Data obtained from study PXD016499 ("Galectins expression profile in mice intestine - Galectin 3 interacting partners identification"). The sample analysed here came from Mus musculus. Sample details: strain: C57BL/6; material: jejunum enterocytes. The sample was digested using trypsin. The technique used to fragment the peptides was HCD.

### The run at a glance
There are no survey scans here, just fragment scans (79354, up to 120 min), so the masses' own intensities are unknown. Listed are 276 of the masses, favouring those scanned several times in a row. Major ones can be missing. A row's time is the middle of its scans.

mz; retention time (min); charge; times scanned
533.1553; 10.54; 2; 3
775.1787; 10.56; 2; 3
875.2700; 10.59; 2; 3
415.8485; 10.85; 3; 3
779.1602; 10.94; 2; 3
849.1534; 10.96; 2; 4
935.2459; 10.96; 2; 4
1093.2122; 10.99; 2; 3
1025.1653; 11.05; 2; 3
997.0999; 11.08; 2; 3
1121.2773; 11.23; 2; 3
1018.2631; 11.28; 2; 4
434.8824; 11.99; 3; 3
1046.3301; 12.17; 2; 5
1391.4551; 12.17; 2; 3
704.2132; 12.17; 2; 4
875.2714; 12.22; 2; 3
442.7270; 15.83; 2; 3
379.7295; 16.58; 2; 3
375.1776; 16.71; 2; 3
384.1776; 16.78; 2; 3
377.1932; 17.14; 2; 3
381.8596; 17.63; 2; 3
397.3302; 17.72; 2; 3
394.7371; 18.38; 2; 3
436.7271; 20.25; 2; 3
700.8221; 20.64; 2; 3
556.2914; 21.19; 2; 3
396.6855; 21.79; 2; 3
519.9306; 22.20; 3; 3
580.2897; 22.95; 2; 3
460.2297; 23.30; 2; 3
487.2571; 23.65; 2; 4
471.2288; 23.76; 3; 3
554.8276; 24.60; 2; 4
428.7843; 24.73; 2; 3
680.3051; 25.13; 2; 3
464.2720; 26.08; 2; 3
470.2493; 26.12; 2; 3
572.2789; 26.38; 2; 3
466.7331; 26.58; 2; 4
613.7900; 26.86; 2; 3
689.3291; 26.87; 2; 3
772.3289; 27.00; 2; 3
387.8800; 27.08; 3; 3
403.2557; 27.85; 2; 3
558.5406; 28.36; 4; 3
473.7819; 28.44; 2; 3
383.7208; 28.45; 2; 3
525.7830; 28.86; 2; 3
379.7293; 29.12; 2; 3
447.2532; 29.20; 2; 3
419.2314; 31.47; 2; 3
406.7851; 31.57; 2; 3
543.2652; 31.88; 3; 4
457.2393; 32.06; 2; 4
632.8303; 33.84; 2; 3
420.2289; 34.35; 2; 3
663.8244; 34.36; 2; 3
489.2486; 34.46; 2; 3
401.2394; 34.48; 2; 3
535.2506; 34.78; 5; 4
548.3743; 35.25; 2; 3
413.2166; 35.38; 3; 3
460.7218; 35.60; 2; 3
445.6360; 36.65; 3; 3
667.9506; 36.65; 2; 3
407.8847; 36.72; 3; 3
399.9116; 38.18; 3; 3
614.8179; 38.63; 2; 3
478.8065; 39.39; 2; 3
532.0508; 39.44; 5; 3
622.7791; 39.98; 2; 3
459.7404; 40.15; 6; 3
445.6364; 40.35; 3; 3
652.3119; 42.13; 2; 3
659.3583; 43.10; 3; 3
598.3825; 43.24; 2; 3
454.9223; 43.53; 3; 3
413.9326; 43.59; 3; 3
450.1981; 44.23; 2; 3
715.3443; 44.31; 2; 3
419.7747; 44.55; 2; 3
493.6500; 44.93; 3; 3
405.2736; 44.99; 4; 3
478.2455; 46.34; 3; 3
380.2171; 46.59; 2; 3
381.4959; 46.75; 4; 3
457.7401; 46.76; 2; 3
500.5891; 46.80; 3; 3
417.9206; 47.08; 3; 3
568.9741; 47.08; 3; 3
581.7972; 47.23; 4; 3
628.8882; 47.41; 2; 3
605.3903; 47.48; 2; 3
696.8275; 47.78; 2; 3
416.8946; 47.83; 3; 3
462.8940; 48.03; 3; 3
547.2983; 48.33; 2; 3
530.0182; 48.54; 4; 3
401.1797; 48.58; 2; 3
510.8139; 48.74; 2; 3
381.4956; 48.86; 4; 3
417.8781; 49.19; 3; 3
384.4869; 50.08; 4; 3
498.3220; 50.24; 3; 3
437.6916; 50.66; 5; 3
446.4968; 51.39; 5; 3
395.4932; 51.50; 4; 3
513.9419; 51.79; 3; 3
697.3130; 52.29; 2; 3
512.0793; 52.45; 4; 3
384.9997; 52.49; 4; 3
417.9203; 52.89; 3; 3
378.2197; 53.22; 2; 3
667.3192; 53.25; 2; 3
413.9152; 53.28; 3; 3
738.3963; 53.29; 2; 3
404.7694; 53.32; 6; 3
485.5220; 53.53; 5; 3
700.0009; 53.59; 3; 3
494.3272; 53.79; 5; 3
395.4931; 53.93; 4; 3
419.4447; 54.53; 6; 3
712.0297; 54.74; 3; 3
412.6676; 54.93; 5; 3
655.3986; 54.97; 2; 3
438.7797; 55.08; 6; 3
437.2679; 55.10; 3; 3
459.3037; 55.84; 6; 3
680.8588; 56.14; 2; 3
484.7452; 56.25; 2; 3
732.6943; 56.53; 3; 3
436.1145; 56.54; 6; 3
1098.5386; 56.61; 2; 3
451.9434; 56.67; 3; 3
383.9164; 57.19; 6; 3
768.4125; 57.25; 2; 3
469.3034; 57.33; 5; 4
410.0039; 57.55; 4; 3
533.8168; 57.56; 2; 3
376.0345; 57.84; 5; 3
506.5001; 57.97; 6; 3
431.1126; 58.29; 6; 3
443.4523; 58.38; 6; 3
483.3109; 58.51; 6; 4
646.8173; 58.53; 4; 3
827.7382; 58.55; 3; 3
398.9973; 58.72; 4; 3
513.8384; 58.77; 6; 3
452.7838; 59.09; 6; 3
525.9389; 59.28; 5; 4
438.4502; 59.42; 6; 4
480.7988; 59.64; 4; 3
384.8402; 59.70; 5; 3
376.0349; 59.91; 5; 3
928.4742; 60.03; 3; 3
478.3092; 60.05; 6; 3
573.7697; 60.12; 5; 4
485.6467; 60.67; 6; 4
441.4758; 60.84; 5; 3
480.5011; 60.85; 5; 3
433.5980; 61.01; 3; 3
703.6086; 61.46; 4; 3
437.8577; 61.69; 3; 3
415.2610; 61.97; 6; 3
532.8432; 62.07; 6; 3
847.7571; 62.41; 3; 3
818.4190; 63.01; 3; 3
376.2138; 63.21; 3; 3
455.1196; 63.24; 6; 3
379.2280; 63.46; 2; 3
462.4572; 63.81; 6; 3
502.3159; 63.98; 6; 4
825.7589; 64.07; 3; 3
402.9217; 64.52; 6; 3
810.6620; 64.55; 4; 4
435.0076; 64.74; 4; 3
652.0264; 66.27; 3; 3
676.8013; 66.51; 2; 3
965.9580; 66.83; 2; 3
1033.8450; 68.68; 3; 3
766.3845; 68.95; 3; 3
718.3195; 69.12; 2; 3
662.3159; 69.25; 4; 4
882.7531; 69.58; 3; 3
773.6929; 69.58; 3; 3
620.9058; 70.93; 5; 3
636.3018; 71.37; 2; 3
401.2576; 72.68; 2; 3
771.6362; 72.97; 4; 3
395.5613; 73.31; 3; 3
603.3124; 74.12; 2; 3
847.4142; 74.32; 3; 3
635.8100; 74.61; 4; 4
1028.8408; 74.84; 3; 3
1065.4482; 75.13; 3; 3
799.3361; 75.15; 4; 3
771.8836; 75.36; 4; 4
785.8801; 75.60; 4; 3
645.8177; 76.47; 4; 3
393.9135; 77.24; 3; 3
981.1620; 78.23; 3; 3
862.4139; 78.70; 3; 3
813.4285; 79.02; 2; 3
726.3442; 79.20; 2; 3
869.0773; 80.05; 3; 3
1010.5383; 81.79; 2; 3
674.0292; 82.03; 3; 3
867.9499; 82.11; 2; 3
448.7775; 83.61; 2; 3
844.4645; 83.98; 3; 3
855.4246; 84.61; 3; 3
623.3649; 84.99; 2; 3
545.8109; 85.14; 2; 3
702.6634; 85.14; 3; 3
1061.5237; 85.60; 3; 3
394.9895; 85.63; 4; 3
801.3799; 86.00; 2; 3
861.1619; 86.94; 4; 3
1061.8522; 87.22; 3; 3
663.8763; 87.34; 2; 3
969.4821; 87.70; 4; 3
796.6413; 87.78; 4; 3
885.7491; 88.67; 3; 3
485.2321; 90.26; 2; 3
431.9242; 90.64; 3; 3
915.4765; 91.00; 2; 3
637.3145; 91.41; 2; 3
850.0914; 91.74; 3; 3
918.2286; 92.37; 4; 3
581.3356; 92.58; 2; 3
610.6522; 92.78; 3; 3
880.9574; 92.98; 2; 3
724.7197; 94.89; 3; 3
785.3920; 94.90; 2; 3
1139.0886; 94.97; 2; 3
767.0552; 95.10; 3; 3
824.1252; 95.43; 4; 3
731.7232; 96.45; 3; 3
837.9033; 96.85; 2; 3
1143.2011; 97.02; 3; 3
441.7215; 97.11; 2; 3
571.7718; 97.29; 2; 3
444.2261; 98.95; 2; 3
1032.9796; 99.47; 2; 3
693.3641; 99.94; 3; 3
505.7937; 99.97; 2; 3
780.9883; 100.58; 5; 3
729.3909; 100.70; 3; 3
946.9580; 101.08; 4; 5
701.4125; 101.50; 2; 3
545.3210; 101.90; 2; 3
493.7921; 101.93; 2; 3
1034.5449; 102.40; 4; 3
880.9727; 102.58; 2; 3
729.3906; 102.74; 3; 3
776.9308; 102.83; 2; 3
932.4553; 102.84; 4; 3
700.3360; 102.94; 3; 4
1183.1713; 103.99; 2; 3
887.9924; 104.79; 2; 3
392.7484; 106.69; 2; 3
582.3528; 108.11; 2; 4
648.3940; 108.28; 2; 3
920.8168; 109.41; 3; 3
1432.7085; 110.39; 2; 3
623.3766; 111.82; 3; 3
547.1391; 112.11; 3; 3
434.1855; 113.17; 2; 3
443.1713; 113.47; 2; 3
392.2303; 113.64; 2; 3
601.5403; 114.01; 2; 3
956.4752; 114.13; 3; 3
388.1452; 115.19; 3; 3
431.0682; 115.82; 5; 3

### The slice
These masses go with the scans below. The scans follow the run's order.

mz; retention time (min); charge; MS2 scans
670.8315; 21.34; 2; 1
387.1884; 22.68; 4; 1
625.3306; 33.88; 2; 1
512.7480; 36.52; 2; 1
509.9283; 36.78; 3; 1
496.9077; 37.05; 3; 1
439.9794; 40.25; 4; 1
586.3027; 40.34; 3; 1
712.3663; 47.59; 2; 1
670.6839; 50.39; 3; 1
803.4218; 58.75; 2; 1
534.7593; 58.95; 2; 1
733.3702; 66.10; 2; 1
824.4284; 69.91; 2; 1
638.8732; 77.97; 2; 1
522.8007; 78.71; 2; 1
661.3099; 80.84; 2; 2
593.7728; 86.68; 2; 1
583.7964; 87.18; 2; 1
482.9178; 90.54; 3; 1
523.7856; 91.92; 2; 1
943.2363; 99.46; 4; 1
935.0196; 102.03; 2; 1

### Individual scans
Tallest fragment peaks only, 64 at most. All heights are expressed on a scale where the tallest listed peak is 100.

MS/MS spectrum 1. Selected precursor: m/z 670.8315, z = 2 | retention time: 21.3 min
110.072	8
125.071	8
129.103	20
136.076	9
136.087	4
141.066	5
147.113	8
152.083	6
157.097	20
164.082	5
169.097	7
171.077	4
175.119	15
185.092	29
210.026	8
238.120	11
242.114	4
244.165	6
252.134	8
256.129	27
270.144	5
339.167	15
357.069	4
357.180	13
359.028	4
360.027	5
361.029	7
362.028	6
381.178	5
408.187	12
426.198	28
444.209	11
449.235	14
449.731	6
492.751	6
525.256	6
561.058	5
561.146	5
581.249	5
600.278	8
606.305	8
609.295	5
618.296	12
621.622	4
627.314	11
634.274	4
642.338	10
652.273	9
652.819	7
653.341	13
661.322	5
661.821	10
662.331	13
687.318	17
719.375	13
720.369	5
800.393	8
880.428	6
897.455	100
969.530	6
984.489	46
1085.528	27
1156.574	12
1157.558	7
Matched peaks: {"110.072": "immonium H", "157.097": "a2", "169.097": "int PA", "175.119": "y1", "185.092": "b2", "238.120": "b3-H2O", "252.134": "int PAT-H2O", "256.129": "b3", "270.144": "int PAT", "339.167": "b4-H2O", "357.180": "b4", "426.198": "b5-H2O", "444.209": "b5", "449.235": "y8++", "492.751": "y9++", "600.278": "y5", "627.314": "y12++", "661.821": "prec-H2O++", "687.318": "y6", "800.393": "y7", "880.428": "y8-NH3", "897.455": "y8", "984.489": "y9", "1085.528": "y10", "1156.574": "y11"}
Peptide call: SPATSPISSNSHR
Reliability: secure, 99%
Next best: none found

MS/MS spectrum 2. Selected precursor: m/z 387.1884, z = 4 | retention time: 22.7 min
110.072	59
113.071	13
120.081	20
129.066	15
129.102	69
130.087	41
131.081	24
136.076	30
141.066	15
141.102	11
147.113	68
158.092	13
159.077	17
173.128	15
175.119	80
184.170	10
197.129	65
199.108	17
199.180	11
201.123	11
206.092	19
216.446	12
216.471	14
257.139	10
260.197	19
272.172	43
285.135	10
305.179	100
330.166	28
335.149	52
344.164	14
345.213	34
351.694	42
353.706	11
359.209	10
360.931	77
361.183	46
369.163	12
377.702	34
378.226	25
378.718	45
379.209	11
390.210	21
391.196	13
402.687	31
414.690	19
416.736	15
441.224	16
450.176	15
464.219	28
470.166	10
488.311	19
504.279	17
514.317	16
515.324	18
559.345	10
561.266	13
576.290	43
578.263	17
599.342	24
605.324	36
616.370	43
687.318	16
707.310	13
Matched peaks: {"110.072": "immonium H", "120.081": "immonium F", "158.092": "y1-NH3", "175.119": "y1", "257.139": "a2", "285.135": "b2", "335.149": "y2", "402.687": "y6++", "441.224": "b4", "450.176": "y3", "707.310": "y5"}
Peptide call: HFVGM[+57.0215]LPEKDC[+57.0215]R
Reliability: favoured, 65%
Next best: [+57.0215]-HFVGMLPEKDC[+57.0215]R (outside chance, 5%)
Positional isomers that this scan does not fully resolve.

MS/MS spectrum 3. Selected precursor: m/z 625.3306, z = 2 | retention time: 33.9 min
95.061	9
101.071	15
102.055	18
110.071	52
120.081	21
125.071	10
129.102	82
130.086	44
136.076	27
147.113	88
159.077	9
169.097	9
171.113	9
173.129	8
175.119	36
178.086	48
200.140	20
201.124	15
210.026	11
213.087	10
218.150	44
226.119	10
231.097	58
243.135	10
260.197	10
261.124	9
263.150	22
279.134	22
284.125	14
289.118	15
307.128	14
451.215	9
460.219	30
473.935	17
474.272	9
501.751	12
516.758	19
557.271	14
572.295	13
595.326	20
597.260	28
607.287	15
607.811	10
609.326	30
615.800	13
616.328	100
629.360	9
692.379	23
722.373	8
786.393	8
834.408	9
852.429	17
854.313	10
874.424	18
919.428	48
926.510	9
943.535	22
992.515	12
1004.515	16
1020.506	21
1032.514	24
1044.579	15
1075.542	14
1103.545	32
Matched peaks: {"129.102": "y1-H2O", "130.086": "y1-NH3", "136.076": "immonium Y", "147.113": "y1", "159.077": "int TG", "178.086": "a1", "200.140": "y2-H2O", "201.124": "y2-NH3", "218.150": "y2", "279.134": "a2", "289.118": "b2-H2O", "307.128": "b2", "451.215": "b8-H2O++", "460.219": "b8++", "516.758": "b9++", "616.328": "prec-H2O++", "629.360": "y6", "919.428": "b8", "926.510": "y9-NH3", "943.535": "y9", "1004.515": "a9", "1032.514": "b9", "1044.579": "y10", "1103.545": "b10"}
Peptide call: [+42.0106]-YTGTRPSNLAK
Reliability: probable, 90%
Next best: none found

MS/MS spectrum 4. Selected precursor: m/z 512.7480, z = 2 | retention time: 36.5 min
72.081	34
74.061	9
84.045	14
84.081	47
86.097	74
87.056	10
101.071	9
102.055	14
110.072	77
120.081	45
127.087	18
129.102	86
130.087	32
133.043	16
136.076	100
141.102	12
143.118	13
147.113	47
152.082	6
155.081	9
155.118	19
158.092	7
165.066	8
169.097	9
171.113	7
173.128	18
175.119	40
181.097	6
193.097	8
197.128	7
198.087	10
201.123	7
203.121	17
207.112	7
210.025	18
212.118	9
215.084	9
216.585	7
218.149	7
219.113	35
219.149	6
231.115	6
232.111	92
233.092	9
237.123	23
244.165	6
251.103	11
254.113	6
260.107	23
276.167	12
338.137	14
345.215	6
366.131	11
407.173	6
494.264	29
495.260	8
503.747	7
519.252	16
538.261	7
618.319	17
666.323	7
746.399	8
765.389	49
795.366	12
Matched peaks: {"72.081": "immonium V", "74.061": "immonium T", "84.045": "immonium E-H2O", "87.056": "immonium N", "102.055": "immonium E", "120.081": "immonium F", "133.043": "a1", "158.092": "y1-NH3", "175.119": "y1", "232.111": "a2", "260.107": "b2", "276.167": "y2", "407.173": "b3", "503.747": "prec-H2O++", "519.252": "y4", "618.319": "y5", "765.389": "y6"}
Peptide call: C[+57.0215]VFVNETR
Reliability: secure, 98%
Next best: none found

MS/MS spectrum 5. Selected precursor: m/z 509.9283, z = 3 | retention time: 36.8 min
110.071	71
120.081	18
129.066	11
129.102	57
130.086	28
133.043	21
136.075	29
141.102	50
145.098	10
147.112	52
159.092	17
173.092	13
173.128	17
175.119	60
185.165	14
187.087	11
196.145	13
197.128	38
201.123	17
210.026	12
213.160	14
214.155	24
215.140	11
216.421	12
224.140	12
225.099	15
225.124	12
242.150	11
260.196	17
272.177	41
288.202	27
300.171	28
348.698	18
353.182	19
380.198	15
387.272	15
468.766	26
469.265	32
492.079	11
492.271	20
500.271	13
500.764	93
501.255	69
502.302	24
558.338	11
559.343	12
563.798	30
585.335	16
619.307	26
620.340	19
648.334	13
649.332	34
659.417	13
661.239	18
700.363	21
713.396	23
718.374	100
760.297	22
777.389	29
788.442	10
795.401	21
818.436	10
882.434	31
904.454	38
Matched peaks: {"110.071": "immonium H", "129.066": "b2", "133.043": "immonium C(cam)", "175.119": "y1", "288.202": "y2", "348.698": "y5++", "563.798": "y9++", "620.340": "y10++", "700.363": "y11++"}
Peptide call: GAC[+57.0215]LTLTDHDRIR
Reliability: secure, 99%
Next best: none found

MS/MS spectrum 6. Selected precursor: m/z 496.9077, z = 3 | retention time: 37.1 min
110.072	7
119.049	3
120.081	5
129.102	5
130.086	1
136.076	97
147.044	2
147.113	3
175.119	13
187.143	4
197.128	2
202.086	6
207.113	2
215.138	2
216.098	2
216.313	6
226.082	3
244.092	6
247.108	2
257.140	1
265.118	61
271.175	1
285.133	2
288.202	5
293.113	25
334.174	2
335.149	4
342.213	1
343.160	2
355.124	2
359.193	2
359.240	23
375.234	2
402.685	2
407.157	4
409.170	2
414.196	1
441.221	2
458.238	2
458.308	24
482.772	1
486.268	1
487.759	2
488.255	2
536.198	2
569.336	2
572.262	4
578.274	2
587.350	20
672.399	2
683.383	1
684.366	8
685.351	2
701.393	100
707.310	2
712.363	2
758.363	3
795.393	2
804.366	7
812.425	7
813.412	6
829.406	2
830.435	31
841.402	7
Matched peaks: {"110.072": "immonium H", "120.081": "immonium F", "175.119": "y1", "257.140": "a2", "285.133": "b2", "334.174": "b6-H2O++", "335.149": "y2", "402.685": "y6++", "441.221": "b4", "572.262": "b5", "578.274": "y4", "685.351": "b6", "707.310": "y5", "804.366": "y6"}
Peptide call: HFVGMLPEKDC[+57.0215]R
Reliability: probable, 90%
Next best: none found
Likely co-fragmented peptide: YENEVALR [z=2] - y2 288.202, b2 293.113, y3 359.240, b3 407.157, y4 458.308, b4 536.198, y5 587.350, y6 701.393, y7 830.435

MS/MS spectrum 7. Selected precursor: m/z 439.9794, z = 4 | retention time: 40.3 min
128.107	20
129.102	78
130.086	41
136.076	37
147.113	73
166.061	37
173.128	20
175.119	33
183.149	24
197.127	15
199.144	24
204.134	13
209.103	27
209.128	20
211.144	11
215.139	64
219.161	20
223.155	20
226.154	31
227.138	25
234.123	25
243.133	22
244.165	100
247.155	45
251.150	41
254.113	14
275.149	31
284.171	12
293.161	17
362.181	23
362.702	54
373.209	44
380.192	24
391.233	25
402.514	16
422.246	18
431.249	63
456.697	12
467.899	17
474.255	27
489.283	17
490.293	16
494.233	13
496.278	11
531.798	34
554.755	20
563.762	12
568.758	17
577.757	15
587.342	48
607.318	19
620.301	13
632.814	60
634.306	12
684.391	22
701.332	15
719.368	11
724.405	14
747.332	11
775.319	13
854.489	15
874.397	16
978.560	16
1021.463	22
Matched peaks: {"129.102": "y1-H2O", "130.086": "y1-NH3", "147.113": "y1", "215.139": "a2", "226.154": "y2-H2O", "227.138": "y2-NH3", "243.133": "b2", "244.165": "y2", "362.181": "int EIH-H2O", "380.192": "int EIH", "391.233": "y3", "467.899": "y12+++", "632.814": "y11++", "634.306": "b11++"}
Peptide call: LEIHPC[+57.0215]SHVGHVFPK
Reliability: secure, 99%
Next best: none found

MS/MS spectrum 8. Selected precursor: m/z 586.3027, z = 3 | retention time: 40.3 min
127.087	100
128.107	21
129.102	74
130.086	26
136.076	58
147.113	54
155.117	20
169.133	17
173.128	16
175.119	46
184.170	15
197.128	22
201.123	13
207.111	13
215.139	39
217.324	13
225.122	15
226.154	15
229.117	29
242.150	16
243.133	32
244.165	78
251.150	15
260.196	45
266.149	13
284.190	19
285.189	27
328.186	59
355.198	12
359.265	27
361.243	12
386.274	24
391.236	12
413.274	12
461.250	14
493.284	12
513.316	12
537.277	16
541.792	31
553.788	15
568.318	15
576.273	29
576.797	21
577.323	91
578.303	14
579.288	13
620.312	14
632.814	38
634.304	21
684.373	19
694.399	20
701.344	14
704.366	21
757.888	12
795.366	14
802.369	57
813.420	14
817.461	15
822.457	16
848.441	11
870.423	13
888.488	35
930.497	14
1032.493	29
Same neutral mass as scan 7, at another charge and at about the same time. Recurring here: scan 7's b2, b11++, y1, y2, y3 and y11++.
Matched peaks: {"129.102": "y1-H2O", "130.086": "y1-NH3", "147.113": "y1", "215.139": "a2", "225.122": "b2-H2O", "226.154": "y2-H2O", "243.133": "b2", "244.165": "y2", "391.236": "y3", "493.284": "b4", "632.814": "y11++", "634.304": "b11++", "684.373": "y6", "701.344": "y12++", "757.888": "y13++"}
Peptide call: LEIHPC[+57.0215]SHVGHVFPK
Reliability: secure, 99%
Next best: none found

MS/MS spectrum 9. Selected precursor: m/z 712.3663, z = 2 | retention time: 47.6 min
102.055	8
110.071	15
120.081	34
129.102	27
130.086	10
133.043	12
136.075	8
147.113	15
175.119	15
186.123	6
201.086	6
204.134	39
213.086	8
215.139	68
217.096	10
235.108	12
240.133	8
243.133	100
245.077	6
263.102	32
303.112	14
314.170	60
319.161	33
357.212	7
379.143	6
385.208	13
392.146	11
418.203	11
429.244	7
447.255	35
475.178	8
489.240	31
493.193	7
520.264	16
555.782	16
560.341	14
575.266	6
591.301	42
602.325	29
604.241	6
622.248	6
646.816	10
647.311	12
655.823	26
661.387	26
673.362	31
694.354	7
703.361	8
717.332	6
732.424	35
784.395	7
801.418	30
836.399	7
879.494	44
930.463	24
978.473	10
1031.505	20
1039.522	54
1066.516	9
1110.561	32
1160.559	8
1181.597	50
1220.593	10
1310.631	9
Matched peaks: {"102.055": "immonium E", "120.081": "immonium F", "129.102": "y1-H2O", "130.086": "y1-NH3", "133.043": "immonium C(cam)", "147.113": "y1", "186.123": "y2-H2O", "201.086": "int EA", "204.134": "y2", "215.139": "a2", "243.133": "b2", "303.112": "int AAC[+57.0215]", "314.170": "b3", "319.161": "y3", "357.212": "a4", "379.143": "int AC[+57.0215]F", "385.208": "b4", "429.244": "y4-H2O", "447.255": "y4", "520.264": "y9++", "555.782": "y10++", "560.341": "y5", "591.301": "y11++", "646.816": "y12-H2O++", "647.311": "y12-NH3++", "655.823": "y12++", "661.387": "y6", "703.361": "prec-H2O++", "732.424": "y7", "879.494": "y8", "1039.522": "y9", "1110.561": "y10", "1181.597": "y11", "1220.593": "b11", "1310.631": "y12"}
Peptide call: IEAAC[+57.0215]FATIKDGK
Reliability: secure, 99%
Next best: none found
Likely co-fragmented peptide: FDETEQALANER [z=2] - y1 175.119, b2 263.102, b3 392.146, y3 418.203, y4 489.240, b4 493.193, y5 602.325, y6 673.362, y7 801.418, y8 930.463, y9 1031.505, y10 1160.559

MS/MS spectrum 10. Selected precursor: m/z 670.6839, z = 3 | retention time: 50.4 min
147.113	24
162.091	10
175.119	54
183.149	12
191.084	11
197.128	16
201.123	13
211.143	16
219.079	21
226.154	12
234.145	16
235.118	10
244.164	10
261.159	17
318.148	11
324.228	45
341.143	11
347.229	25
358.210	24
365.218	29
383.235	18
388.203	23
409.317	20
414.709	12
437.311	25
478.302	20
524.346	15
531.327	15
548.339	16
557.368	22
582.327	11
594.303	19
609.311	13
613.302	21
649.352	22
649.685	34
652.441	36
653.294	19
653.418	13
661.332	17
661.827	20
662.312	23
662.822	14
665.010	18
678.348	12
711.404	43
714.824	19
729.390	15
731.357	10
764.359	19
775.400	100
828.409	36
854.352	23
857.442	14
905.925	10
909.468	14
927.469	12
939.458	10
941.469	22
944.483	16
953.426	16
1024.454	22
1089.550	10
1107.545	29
Matched peaks: {"147.113": "y1", "162.091": "b3-H2O++", "226.154": "b2", "341.143": "int PDQ", "388.203": "y7++", "582.327": "b5", "609.311": "b10-H2O++", "649.352": "prec-CH4SO+++", "649.685": "prec-CH4SO+++ isotope", "665.010": "prec-NH3+++", "678.348": "y6", "711.404": "y7-CH4SO", "729.390": "b6", "775.400": "y7", "857.442": "b7", "909.468": "y16-CH4SO++", "941.469": "y16++", "944.483": "b8", "1107.545": "b9"}
Peptide call: KPDQIFQSYKPGEVM[+15.9949]VK
Reliability: secure, 99%
Next best: none found

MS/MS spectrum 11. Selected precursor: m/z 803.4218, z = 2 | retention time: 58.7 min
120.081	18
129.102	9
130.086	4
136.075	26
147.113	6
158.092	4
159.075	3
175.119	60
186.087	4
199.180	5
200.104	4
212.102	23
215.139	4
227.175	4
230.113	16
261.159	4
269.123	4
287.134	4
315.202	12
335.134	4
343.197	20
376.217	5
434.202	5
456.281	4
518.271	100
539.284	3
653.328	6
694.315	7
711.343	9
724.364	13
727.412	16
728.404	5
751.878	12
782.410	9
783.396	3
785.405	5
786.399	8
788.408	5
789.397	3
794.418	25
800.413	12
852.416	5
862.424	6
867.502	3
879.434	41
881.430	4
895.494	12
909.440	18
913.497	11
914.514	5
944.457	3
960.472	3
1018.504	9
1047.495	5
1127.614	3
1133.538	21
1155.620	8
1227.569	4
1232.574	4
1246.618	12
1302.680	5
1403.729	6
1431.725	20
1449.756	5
Matched peaks: {"120.081": "immonium F", "136.075": "immonium Y", "158.092": "y1-NH3", "159.075": "b2", "175.119": "y1", "199.180": "int LI-CO", "212.102": "b3-H2O", "227.175": "int LI", "230.113": "b3", "287.134": "y2-NH3", "315.202": "a4", "343.197": "b4", "434.202": "y3-NH3", "456.281": "b5", "518.271": "y8++", "694.315": "y5-NH3", "711.343": "y5", "727.412": "b7", "794.418": "prec-H2O++", "867.502": "a9", "879.434": "y7", "895.494": "b9", "1018.504": "y8-NH3", "1127.614": "a11", "1133.538": "y9-NH3", "1155.620": "b11", "1246.618": "y10-NH3", "1302.680": "b12", "1403.729": "a13", "1431.725": "b13"}
Peptide call: ASALIDRPAPYFER
Reliability: secure, 99%
Next best: none found

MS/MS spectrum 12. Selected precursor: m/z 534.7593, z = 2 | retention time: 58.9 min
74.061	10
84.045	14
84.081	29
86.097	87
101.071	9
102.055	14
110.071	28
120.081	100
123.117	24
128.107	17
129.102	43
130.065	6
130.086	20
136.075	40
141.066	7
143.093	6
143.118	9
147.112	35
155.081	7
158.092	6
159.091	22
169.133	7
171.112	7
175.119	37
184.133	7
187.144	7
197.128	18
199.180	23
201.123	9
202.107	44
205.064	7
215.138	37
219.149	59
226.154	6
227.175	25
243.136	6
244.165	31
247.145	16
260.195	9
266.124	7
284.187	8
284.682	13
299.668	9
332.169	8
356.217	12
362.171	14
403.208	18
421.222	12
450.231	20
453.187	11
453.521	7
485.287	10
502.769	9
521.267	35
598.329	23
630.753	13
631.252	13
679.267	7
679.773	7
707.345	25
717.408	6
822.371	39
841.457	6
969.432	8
Matched peaks: {"74.061": "immonium T", "120.081": "immonium F", "158.092": "y1-NH3", "159.091": "immonium W", "175.119": "y1", "219.149": "a2", "247.145": "b2", "362.171": "b3", "450.231": "y4", "521.267": "y5", "707.345": "y6", "822.371": "y7", "969.432": "y8"}
Peptide call: VFDWASTSR
Reliability: secure, 99%
Next best: none found

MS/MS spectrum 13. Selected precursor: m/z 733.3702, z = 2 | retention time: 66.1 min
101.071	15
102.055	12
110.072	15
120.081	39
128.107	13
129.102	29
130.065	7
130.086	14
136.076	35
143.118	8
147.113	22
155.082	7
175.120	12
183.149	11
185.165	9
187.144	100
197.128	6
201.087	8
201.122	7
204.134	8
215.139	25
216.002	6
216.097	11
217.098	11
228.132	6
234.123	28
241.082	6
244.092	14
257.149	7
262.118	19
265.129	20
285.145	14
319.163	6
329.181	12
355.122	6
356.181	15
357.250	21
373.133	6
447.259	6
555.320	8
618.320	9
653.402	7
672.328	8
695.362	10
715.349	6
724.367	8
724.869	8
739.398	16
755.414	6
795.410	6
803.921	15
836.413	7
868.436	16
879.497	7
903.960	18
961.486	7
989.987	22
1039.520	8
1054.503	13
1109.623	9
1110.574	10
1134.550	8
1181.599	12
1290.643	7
Relative to scan 9, the neutral mass is about 42.01 Da heavier. Shared peaks include that scan's y1, y2, y3, y4, y8, y9, y10 and y11. Moved by the same mass: that scan's b2 to 285.145, b3 to 356.181.
Matched peaks: {"102.055": "immonium E", "120.081": "immonium F", "128.107": "a1", "129.102": "y1-H2O", "130.086": "y1-NH3", "147.113": "y1", "204.134": "y2", "257.149": "a2", "285.145": "b2", "319.163": "y3", "356.181": "b3", "447.259": "y4", "724.367": "prec-H2O++", "724.869": "prec-NH3++", "879.497": "y8", "1039.520": "y9", "1110.574": "y10", "1181.599": "y11"}
Peptide call: [+42.0106]-IEAAC[+57.0215]FATIKDGK
Reliability: favoured, 80%
Next best: none found

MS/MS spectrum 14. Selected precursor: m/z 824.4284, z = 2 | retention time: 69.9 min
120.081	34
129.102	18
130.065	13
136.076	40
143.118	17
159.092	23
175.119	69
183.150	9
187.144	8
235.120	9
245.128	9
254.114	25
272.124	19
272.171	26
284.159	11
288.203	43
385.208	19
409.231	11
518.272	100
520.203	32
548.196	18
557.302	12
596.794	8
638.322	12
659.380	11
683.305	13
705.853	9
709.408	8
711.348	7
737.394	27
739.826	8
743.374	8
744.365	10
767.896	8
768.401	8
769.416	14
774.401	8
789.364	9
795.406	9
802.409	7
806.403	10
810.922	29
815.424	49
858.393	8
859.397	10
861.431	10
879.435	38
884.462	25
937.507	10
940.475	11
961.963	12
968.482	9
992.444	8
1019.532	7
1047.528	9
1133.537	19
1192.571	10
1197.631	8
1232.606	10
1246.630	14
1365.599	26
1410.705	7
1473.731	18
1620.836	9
Compared with scan 11, this peptide measures about 42.01 Da heavier. Recurring here: scan 11's y1, y5, y7 and y8++. Moved by the same mass: that scan's b3 to 272.124, b4 to 385.208, b7 to 769.416, b9 to 937.507, b11 to 1197.631.
Matched peaks: {"120.081": "immonium F", "136.076": "immonium Y", "175.119": "y1", "254.114": "b3-H2O", "272.124": "b3", "385.208": "b4", "518.272": "y8++", "711.348": "y5", "767.896": "y13++", "768.401": "y13++ isotope", "769.416": "b7", "815.424": "prec-H2O++", "861.431": "y7-H2O", "879.435": "y7", "937.507": "b9", "1133.537": "y9-NH3", "1197.631": "b11", "1246.630": "y10-NH3", "1473.731": "b13"}
Peptide call: [+42.0106]-ASALIDRPAPYFER
Reliability: favoured, 80%
Next best: none found

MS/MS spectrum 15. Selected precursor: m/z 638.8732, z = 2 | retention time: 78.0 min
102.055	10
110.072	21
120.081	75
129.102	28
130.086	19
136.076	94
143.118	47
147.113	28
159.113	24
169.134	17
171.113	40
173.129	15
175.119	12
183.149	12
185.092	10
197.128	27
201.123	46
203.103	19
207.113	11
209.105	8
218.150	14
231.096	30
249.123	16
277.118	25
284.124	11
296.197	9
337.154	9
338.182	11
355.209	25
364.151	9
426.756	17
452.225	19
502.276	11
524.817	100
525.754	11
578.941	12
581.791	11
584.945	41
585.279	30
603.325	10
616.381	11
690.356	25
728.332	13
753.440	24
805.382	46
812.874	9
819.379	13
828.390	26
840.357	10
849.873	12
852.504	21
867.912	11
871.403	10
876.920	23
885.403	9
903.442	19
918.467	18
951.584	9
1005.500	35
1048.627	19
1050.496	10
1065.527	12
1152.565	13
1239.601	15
Matched peaks: {"110.072": "immonium H", "175.119": "y1", "201.123": "a2", "426.756": "y7++", "524.817": "y9++", "616.381": "y5", "753.440": "y6", "852.504": "y7", "951.584": "y8", "1048.627": "y9"}
Peptide call: DIPVVHQLLSR
Reliability: secure, 99%
Next best: none found

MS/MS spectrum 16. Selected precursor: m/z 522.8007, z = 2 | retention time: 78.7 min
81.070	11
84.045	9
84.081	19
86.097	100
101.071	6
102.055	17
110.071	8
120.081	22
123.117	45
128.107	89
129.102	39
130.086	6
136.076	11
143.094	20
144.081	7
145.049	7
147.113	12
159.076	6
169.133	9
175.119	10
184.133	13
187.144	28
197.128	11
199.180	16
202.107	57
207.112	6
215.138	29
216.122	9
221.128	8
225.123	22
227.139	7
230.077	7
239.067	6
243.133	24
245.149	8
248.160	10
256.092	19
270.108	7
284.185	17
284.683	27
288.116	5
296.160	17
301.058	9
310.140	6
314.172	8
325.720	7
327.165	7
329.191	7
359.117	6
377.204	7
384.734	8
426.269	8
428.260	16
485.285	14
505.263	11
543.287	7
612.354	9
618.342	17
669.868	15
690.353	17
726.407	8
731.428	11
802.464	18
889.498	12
Matched peaks: {"84.045": "immonium E-H2O", "84.081": "immonium K-NH3", "86.097": "immonium L/I", "102.055": "immonium E", "129.102": "y1-H2O", "130.086": "y1-NH3", "147.113": "y1", "215.138": "a2", "225.123": "b2-H2O", "243.133": "b2", "270.108": "int EAS-H2O", "288.116": "int EAS", "296.160": "b3-H2O", "314.172": "b3", "731.428": "y7", "802.464": "y8"}
Peptide call: IEASSVTPIK
Reliability: probable, 90%
Next best: none found

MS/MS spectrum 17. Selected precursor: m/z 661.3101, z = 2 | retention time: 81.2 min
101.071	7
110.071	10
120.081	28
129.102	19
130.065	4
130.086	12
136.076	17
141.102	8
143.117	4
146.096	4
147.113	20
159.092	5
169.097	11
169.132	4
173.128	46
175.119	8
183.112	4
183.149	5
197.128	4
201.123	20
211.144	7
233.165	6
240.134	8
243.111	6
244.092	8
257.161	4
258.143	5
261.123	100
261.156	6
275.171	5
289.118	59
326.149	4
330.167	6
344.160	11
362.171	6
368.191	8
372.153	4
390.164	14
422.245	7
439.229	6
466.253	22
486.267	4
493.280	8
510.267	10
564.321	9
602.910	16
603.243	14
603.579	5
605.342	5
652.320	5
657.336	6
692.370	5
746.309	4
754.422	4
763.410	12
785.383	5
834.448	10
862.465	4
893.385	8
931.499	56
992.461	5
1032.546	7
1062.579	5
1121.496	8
Matched peaks: {"120.081": "immonium F", "129.102": "y1-H2O", "130.086": "y1-NH3", "136.076": "immonium Y", "147.113": "y1", "173.128": "a2", "183.112": "b2-H2O", "201.123": "b2", "330.167": "b3", "893.385": "y6", "992.461": "y7", "1121.496": "y8"}
Peptide call: TVEVFC[+57.0215]EYFK
Reliability: secure, 99%
Next best: none found

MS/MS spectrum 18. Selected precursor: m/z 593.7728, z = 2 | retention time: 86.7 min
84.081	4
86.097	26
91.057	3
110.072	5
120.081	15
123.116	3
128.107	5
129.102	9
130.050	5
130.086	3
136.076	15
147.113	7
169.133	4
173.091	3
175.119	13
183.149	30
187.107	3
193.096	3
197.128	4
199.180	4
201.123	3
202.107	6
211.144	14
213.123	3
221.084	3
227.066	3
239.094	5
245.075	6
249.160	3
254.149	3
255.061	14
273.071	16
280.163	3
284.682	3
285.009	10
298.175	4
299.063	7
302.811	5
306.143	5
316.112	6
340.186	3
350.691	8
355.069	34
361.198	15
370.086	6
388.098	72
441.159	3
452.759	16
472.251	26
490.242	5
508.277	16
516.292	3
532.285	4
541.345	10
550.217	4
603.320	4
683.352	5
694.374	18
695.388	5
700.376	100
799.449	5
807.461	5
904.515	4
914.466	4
Matched peaks: {"86.097": "immonium L/I", "130.050": "a1", "169.133": "int VP-CO", "175.119": "y1", "183.149": "int PL-CO", "197.128": "int VP", "211.144": "int PL", "245.075": "a2", "255.061": "b2-H2O", "273.071": "b2", "340.186": "int PLE", "350.691": "y5++", "361.198": "y2", "370.086": "b3-H2O", "388.098": "b3", "490.242": "y3", "603.320": "y4", "683.352": "y5-NH3", "700.376": "y5", "799.449": "y6", "914.466": "y7"}
Peptide call: [+42.0106]-DDDVPLEWR
Reliability: favoured, 75%
Next best: none found

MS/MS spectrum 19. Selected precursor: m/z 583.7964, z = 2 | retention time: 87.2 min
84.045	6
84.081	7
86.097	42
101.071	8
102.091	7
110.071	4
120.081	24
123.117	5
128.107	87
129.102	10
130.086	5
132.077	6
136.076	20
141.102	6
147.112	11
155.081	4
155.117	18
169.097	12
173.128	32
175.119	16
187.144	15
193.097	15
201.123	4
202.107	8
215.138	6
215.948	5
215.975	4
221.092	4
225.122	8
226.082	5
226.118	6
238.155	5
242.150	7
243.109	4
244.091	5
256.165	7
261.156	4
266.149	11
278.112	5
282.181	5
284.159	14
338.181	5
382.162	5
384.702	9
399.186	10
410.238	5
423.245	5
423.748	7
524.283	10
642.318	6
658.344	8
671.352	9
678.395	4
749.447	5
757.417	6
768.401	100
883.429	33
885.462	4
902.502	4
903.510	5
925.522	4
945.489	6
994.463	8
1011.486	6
Matched peaks: {"84.045": "immonium Q-NH3", "86.097": "immonium L/I", "101.071": "immonium Q", "120.081": "immonium F", "128.107": "a1", "136.076": "immonium Y", "175.119": "y1", "244.091": "int QD", "256.165": "a2", "266.149": "b2-H2O", "284.159": "b2", "338.181": "y2", "382.162": "b3-NH3", "384.702": "y6++", "399.186": "b3", "524.283": "y4", "671.352": "y5", "768.401": "y6", "883.429": "y7", "994.463": "y8-NH3", "1011.486": "y8"}
Peptide call: [+42.0106]-LQDPFSVYR
Reliability: probable, 85%
Next best: none found

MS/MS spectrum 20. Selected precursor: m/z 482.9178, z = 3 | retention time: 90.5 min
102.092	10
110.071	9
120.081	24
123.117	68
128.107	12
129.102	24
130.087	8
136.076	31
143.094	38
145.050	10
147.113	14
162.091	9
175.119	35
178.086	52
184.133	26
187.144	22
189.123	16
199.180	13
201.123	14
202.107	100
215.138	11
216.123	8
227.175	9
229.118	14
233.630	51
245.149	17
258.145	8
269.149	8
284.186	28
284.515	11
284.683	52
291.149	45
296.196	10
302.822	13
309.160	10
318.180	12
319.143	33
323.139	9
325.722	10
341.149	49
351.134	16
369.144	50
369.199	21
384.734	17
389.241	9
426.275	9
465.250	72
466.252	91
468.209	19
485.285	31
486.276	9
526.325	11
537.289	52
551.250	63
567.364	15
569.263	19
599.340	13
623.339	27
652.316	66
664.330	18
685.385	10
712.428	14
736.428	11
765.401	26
Matched peaks: {"110.071": "immonium H", "136.076": "immonium Y", "175.119": "y1", "178.086": "a1", "187.144": "int TI-CO", "199.180": "int II-CO", "201.123": "int VT", "215.138": "int TI", "227.175": "int II", "229.118": "int ID", "233.630": "y4++", "269.149": "y5++", "341.149": "a2", "351.134": "b2-H2O", "369.144": "b2", "369.199": "y3", "466.252": "y4", "468.209": "b3", "537.289": "y5", "551.250": "b4-H2O", "569.263": "b4", "652.316": "y6", "664.330": "b5-H2O", "765.401": "y7"}
Peptide call: [+42.0106]-YYVTIIDAPGHR
Reliability: probable, 90%
Next best: none found

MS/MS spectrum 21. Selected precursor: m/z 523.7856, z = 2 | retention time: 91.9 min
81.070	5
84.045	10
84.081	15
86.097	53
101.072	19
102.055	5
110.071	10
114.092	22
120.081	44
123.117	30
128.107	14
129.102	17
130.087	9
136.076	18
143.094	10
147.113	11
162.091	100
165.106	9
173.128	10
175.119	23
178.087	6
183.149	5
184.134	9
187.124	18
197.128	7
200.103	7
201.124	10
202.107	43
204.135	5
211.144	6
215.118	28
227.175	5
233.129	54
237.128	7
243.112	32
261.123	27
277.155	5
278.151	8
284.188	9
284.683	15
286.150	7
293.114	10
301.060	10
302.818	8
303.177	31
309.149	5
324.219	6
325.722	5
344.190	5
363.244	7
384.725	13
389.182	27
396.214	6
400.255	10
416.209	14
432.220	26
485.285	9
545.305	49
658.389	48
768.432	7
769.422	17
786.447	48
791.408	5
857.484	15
Matched peaks: {"84.045": "immonium E-H2O", "86.097": "immonium L/I", "101.072": "immonium Q", "102.055": "immonium E", "120.081": "immonium F", "162.091": "a1", "175.119": "y1", "200.103": "int AQ", "227.175": "int LI", "233.129": "a2", "243.112": "b2-H2O", "261.123": "b2", "286.150": "y2-NH3", "303.177": "y2", "384.725": "y6-H2O++", "389.182": "b3", "432.220": "y3", "545.305": "y4", "658.389": "y5", "768.432": "y6-H2O", "769.422": "y6-NH3", "786.447": "y6", "857.484": "y7"}
Peptide call: [+42.0106]-FAQLIEQR
Reliability: probable, 85%
Next best: none found

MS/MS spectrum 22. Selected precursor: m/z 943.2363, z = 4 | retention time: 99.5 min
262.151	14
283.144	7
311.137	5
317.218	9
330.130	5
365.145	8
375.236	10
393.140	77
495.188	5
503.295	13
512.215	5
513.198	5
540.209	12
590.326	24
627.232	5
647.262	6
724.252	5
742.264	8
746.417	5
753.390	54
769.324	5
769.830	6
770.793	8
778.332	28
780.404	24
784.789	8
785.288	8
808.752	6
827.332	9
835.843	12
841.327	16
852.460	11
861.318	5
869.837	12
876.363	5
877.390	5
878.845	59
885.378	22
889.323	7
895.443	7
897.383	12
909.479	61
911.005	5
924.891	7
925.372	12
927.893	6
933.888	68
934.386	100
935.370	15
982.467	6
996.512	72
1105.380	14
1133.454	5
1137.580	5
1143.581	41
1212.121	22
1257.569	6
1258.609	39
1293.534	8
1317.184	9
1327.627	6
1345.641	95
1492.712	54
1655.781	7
Matched peaks: {"746.417": "y6", "1137.580": "b11", "1212.121": "y20++", "1317.184": "y22++"}
Peptide call: IEPAQAVAEVEPLPEDYYTRPVNLTEVTTLQQR
Reliability: uncertain, 60%
Next best: none found

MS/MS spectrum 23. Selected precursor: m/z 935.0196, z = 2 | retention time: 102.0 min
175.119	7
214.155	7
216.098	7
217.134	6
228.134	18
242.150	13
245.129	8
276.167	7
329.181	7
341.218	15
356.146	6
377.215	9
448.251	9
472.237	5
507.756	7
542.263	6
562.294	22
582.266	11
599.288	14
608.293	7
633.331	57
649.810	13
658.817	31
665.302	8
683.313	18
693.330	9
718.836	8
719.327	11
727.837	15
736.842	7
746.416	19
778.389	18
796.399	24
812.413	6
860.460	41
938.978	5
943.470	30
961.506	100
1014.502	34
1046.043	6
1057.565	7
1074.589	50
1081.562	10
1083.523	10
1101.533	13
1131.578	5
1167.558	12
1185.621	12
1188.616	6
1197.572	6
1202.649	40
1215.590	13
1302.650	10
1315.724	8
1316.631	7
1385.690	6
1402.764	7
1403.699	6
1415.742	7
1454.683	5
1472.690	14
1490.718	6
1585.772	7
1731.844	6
Matched peaks: {"228.134": "b2", "341.218": "b3", "860.460": "y7", "1131.578": "y10", "1188.616": "y11", "1302.650": "y12", "1415.742": "y13"}
Peptide call: VQLLLNGGDVLETLQEK
Reliability: probable, 90%
Next best: none found

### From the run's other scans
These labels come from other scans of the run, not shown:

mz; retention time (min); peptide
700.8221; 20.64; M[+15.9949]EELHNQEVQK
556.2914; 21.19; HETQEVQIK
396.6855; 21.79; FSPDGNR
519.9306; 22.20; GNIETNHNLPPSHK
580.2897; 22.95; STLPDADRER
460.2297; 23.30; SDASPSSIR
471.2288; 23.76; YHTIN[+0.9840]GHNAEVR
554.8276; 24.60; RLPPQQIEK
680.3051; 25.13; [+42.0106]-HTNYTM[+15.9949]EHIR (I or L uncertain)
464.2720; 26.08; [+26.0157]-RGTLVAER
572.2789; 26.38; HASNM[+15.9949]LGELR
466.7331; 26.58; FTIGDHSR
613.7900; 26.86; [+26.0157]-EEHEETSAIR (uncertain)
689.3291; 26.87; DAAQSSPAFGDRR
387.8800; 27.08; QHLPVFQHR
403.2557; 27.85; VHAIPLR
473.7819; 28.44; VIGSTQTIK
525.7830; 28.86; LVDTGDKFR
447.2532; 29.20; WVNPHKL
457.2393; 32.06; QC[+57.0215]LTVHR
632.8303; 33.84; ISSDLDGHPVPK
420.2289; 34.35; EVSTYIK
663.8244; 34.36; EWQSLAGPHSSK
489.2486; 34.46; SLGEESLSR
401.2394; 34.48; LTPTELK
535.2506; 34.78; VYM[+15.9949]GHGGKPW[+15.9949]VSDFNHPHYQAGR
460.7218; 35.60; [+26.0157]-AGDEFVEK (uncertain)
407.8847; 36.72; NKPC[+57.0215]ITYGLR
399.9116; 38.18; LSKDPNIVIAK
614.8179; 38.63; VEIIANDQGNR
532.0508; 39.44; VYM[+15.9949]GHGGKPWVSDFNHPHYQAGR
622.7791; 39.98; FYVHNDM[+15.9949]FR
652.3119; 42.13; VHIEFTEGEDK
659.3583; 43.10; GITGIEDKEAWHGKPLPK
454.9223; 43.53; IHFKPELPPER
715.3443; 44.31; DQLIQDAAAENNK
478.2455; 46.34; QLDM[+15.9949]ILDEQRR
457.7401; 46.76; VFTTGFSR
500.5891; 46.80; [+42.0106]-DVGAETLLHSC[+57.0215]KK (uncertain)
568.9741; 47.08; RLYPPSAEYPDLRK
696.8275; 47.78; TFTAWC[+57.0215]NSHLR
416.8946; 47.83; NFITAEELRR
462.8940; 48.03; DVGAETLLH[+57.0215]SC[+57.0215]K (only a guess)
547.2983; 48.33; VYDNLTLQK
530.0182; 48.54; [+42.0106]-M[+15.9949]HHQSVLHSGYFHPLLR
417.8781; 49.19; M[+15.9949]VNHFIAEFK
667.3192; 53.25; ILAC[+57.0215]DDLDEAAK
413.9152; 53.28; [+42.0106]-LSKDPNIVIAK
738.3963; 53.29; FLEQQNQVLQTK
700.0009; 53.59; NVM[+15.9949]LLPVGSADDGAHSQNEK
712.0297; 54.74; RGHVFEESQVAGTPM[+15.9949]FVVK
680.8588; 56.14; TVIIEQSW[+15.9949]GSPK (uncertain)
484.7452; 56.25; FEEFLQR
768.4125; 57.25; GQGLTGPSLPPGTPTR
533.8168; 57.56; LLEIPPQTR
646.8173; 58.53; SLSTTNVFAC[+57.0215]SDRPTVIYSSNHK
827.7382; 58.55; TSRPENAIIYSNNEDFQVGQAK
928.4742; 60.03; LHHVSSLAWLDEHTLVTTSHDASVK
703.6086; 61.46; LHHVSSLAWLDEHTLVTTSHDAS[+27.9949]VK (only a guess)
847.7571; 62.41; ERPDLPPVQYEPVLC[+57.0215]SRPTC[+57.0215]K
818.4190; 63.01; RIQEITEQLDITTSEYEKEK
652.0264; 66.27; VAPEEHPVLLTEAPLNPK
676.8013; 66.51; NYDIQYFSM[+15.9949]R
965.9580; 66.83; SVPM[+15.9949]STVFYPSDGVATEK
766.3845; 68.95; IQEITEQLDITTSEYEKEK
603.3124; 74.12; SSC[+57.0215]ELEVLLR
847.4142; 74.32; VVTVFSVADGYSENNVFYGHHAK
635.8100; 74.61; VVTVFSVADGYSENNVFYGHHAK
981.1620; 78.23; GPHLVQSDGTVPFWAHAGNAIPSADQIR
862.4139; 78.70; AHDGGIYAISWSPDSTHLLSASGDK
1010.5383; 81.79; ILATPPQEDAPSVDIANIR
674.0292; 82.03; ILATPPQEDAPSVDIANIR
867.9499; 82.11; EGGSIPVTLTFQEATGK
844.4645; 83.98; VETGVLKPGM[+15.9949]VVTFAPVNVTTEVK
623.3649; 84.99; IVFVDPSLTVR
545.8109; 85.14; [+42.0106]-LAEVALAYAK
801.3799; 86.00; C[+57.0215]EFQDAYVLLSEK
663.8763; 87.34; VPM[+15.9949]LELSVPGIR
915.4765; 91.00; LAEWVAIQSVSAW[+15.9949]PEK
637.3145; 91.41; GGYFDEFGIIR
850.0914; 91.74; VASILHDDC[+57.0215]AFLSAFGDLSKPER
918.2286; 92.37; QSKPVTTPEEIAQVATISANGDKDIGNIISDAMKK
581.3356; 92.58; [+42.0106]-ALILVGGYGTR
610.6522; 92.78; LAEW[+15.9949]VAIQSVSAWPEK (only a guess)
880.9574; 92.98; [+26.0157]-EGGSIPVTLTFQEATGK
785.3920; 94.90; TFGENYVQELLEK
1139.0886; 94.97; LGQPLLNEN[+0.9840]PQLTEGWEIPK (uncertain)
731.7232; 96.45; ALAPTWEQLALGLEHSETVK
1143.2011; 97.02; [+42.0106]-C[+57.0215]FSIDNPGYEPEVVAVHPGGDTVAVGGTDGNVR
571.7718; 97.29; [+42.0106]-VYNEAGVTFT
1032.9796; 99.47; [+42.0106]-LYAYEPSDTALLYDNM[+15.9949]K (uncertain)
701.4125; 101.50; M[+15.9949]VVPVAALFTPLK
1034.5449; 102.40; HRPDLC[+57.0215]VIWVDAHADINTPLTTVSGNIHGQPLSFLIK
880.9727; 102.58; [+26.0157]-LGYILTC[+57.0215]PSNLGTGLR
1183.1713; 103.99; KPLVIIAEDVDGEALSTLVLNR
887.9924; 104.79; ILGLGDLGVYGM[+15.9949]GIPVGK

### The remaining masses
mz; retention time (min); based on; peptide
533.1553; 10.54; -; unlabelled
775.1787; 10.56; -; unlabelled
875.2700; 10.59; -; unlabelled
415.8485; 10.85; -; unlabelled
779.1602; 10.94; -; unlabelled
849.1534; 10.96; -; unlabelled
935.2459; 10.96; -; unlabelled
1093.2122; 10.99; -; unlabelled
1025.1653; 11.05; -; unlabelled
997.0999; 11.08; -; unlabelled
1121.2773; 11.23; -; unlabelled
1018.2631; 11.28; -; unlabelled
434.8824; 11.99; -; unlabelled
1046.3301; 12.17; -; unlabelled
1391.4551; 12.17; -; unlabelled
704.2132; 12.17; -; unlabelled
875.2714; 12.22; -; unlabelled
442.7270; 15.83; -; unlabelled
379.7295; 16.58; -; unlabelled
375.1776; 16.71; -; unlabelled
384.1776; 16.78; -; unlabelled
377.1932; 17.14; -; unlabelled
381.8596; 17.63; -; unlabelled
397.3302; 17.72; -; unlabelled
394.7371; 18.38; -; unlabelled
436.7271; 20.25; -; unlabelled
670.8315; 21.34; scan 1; SPATSPISSNSHR
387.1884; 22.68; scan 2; HFVGM[+57.0215]LPEKDC[+57.0215]R (uncertain)
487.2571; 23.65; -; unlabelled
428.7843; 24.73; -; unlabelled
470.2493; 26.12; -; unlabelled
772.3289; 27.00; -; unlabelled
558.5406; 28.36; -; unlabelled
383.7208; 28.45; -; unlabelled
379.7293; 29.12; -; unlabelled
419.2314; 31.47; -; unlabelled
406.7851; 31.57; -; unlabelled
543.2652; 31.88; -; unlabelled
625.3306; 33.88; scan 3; [+42.0106]-YTGTRPSNLAK
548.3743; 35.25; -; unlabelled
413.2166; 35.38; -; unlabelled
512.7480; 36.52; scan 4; C[+57.0215]VFVNETR
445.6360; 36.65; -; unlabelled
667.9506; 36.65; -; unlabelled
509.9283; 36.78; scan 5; GAC[+57.0215]LTLTDHDRIR
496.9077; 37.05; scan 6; HFVGMLPEKDC[+57.0215]R
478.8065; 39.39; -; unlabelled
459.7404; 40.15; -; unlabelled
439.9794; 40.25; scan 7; LEIHPC[+57.0215]SHVGHVFPK
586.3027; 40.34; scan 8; LEIHPC[+57.0215]SHVGHVFPK
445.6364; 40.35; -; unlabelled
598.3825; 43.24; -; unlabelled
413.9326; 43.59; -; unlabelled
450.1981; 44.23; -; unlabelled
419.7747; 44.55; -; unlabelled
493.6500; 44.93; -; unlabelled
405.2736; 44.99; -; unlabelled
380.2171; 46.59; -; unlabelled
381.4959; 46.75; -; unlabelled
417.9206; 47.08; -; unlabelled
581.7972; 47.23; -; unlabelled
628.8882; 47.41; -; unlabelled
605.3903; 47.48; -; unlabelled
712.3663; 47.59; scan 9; IEAAC[+57.0215]FATIKDGK
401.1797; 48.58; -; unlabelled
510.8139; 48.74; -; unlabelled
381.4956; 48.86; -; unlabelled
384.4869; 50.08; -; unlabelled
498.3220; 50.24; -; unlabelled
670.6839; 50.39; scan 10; KPDQIFQSYKPGEVM[+15.9949]VK
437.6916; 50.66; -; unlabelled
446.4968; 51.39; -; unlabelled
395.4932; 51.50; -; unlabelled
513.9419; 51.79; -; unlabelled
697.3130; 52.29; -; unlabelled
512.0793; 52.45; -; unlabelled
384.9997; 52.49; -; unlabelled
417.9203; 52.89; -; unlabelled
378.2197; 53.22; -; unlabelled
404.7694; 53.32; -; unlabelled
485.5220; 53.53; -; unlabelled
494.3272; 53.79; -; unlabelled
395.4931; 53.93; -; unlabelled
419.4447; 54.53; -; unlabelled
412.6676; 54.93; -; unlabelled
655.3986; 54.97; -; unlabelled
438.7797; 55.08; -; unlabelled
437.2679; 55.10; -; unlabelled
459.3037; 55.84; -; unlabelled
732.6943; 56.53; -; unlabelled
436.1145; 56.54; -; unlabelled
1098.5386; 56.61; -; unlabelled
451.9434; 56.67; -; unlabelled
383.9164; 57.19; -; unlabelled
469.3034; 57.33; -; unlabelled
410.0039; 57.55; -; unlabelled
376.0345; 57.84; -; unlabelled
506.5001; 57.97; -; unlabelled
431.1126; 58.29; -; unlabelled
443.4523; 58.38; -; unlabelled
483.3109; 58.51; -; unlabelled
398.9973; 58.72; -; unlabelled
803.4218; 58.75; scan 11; ASALIDRPAPYFER
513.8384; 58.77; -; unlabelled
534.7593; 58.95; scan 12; VFDWASTSR
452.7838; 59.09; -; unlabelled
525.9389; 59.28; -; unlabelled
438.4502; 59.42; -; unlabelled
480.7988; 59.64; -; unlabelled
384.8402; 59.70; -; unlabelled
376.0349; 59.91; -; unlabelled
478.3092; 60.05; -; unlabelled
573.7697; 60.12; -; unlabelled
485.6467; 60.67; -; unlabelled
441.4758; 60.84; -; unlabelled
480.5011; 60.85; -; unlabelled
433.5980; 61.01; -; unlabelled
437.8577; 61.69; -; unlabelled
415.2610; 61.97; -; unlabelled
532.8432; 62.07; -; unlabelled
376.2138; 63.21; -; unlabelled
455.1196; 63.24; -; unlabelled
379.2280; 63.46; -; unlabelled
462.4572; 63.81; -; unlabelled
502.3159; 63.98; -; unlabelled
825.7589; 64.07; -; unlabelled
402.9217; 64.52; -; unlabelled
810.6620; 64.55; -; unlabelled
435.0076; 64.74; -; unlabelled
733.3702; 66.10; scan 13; [+42.0106]-IEAAC[+57.0215]FATIKDGK (uncertain)
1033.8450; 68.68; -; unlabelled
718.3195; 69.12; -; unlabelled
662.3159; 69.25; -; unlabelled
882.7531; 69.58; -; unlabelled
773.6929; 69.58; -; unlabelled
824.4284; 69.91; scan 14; [+42.0106]-ASALIDRPAPYFER (uncertain)
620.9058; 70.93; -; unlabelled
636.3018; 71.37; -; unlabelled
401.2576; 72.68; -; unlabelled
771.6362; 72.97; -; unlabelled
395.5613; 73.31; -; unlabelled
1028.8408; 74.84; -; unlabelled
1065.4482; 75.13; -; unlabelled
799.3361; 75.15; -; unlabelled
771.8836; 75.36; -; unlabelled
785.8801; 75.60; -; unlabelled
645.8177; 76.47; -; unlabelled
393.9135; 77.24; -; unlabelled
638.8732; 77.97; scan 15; DIPVVHQLLSR
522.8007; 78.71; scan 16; IEASSVTPIK
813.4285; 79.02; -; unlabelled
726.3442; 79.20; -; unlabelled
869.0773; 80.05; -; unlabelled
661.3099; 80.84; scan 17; TVEVFC[+57.0215]EYFK
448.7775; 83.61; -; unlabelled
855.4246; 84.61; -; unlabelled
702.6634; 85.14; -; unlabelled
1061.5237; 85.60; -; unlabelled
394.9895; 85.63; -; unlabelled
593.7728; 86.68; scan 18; [+42.0106]-DDDVPLEWR (uncertain)
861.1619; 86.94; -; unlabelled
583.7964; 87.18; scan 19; [+42.0106]-LQDPFSVYR
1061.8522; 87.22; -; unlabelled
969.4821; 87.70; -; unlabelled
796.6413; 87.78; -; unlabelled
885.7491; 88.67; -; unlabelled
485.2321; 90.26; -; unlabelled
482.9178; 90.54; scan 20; [+42.0106]-YYVTIIDAPGHR
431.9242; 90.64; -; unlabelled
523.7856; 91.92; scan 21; [+42.0106]-FAQLIEQR
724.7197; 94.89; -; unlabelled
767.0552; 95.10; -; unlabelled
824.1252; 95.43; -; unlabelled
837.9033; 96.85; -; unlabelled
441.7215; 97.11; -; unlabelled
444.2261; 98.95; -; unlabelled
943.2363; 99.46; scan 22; IEPAQAVAEVEPLPEDYYTRPVNLTEVTTLQQR (uncertain)
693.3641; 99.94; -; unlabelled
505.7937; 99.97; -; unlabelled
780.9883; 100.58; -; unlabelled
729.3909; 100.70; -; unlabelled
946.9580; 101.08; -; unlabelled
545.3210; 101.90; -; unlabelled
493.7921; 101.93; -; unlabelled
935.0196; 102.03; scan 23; VQLLLNGGDVLETLQEK
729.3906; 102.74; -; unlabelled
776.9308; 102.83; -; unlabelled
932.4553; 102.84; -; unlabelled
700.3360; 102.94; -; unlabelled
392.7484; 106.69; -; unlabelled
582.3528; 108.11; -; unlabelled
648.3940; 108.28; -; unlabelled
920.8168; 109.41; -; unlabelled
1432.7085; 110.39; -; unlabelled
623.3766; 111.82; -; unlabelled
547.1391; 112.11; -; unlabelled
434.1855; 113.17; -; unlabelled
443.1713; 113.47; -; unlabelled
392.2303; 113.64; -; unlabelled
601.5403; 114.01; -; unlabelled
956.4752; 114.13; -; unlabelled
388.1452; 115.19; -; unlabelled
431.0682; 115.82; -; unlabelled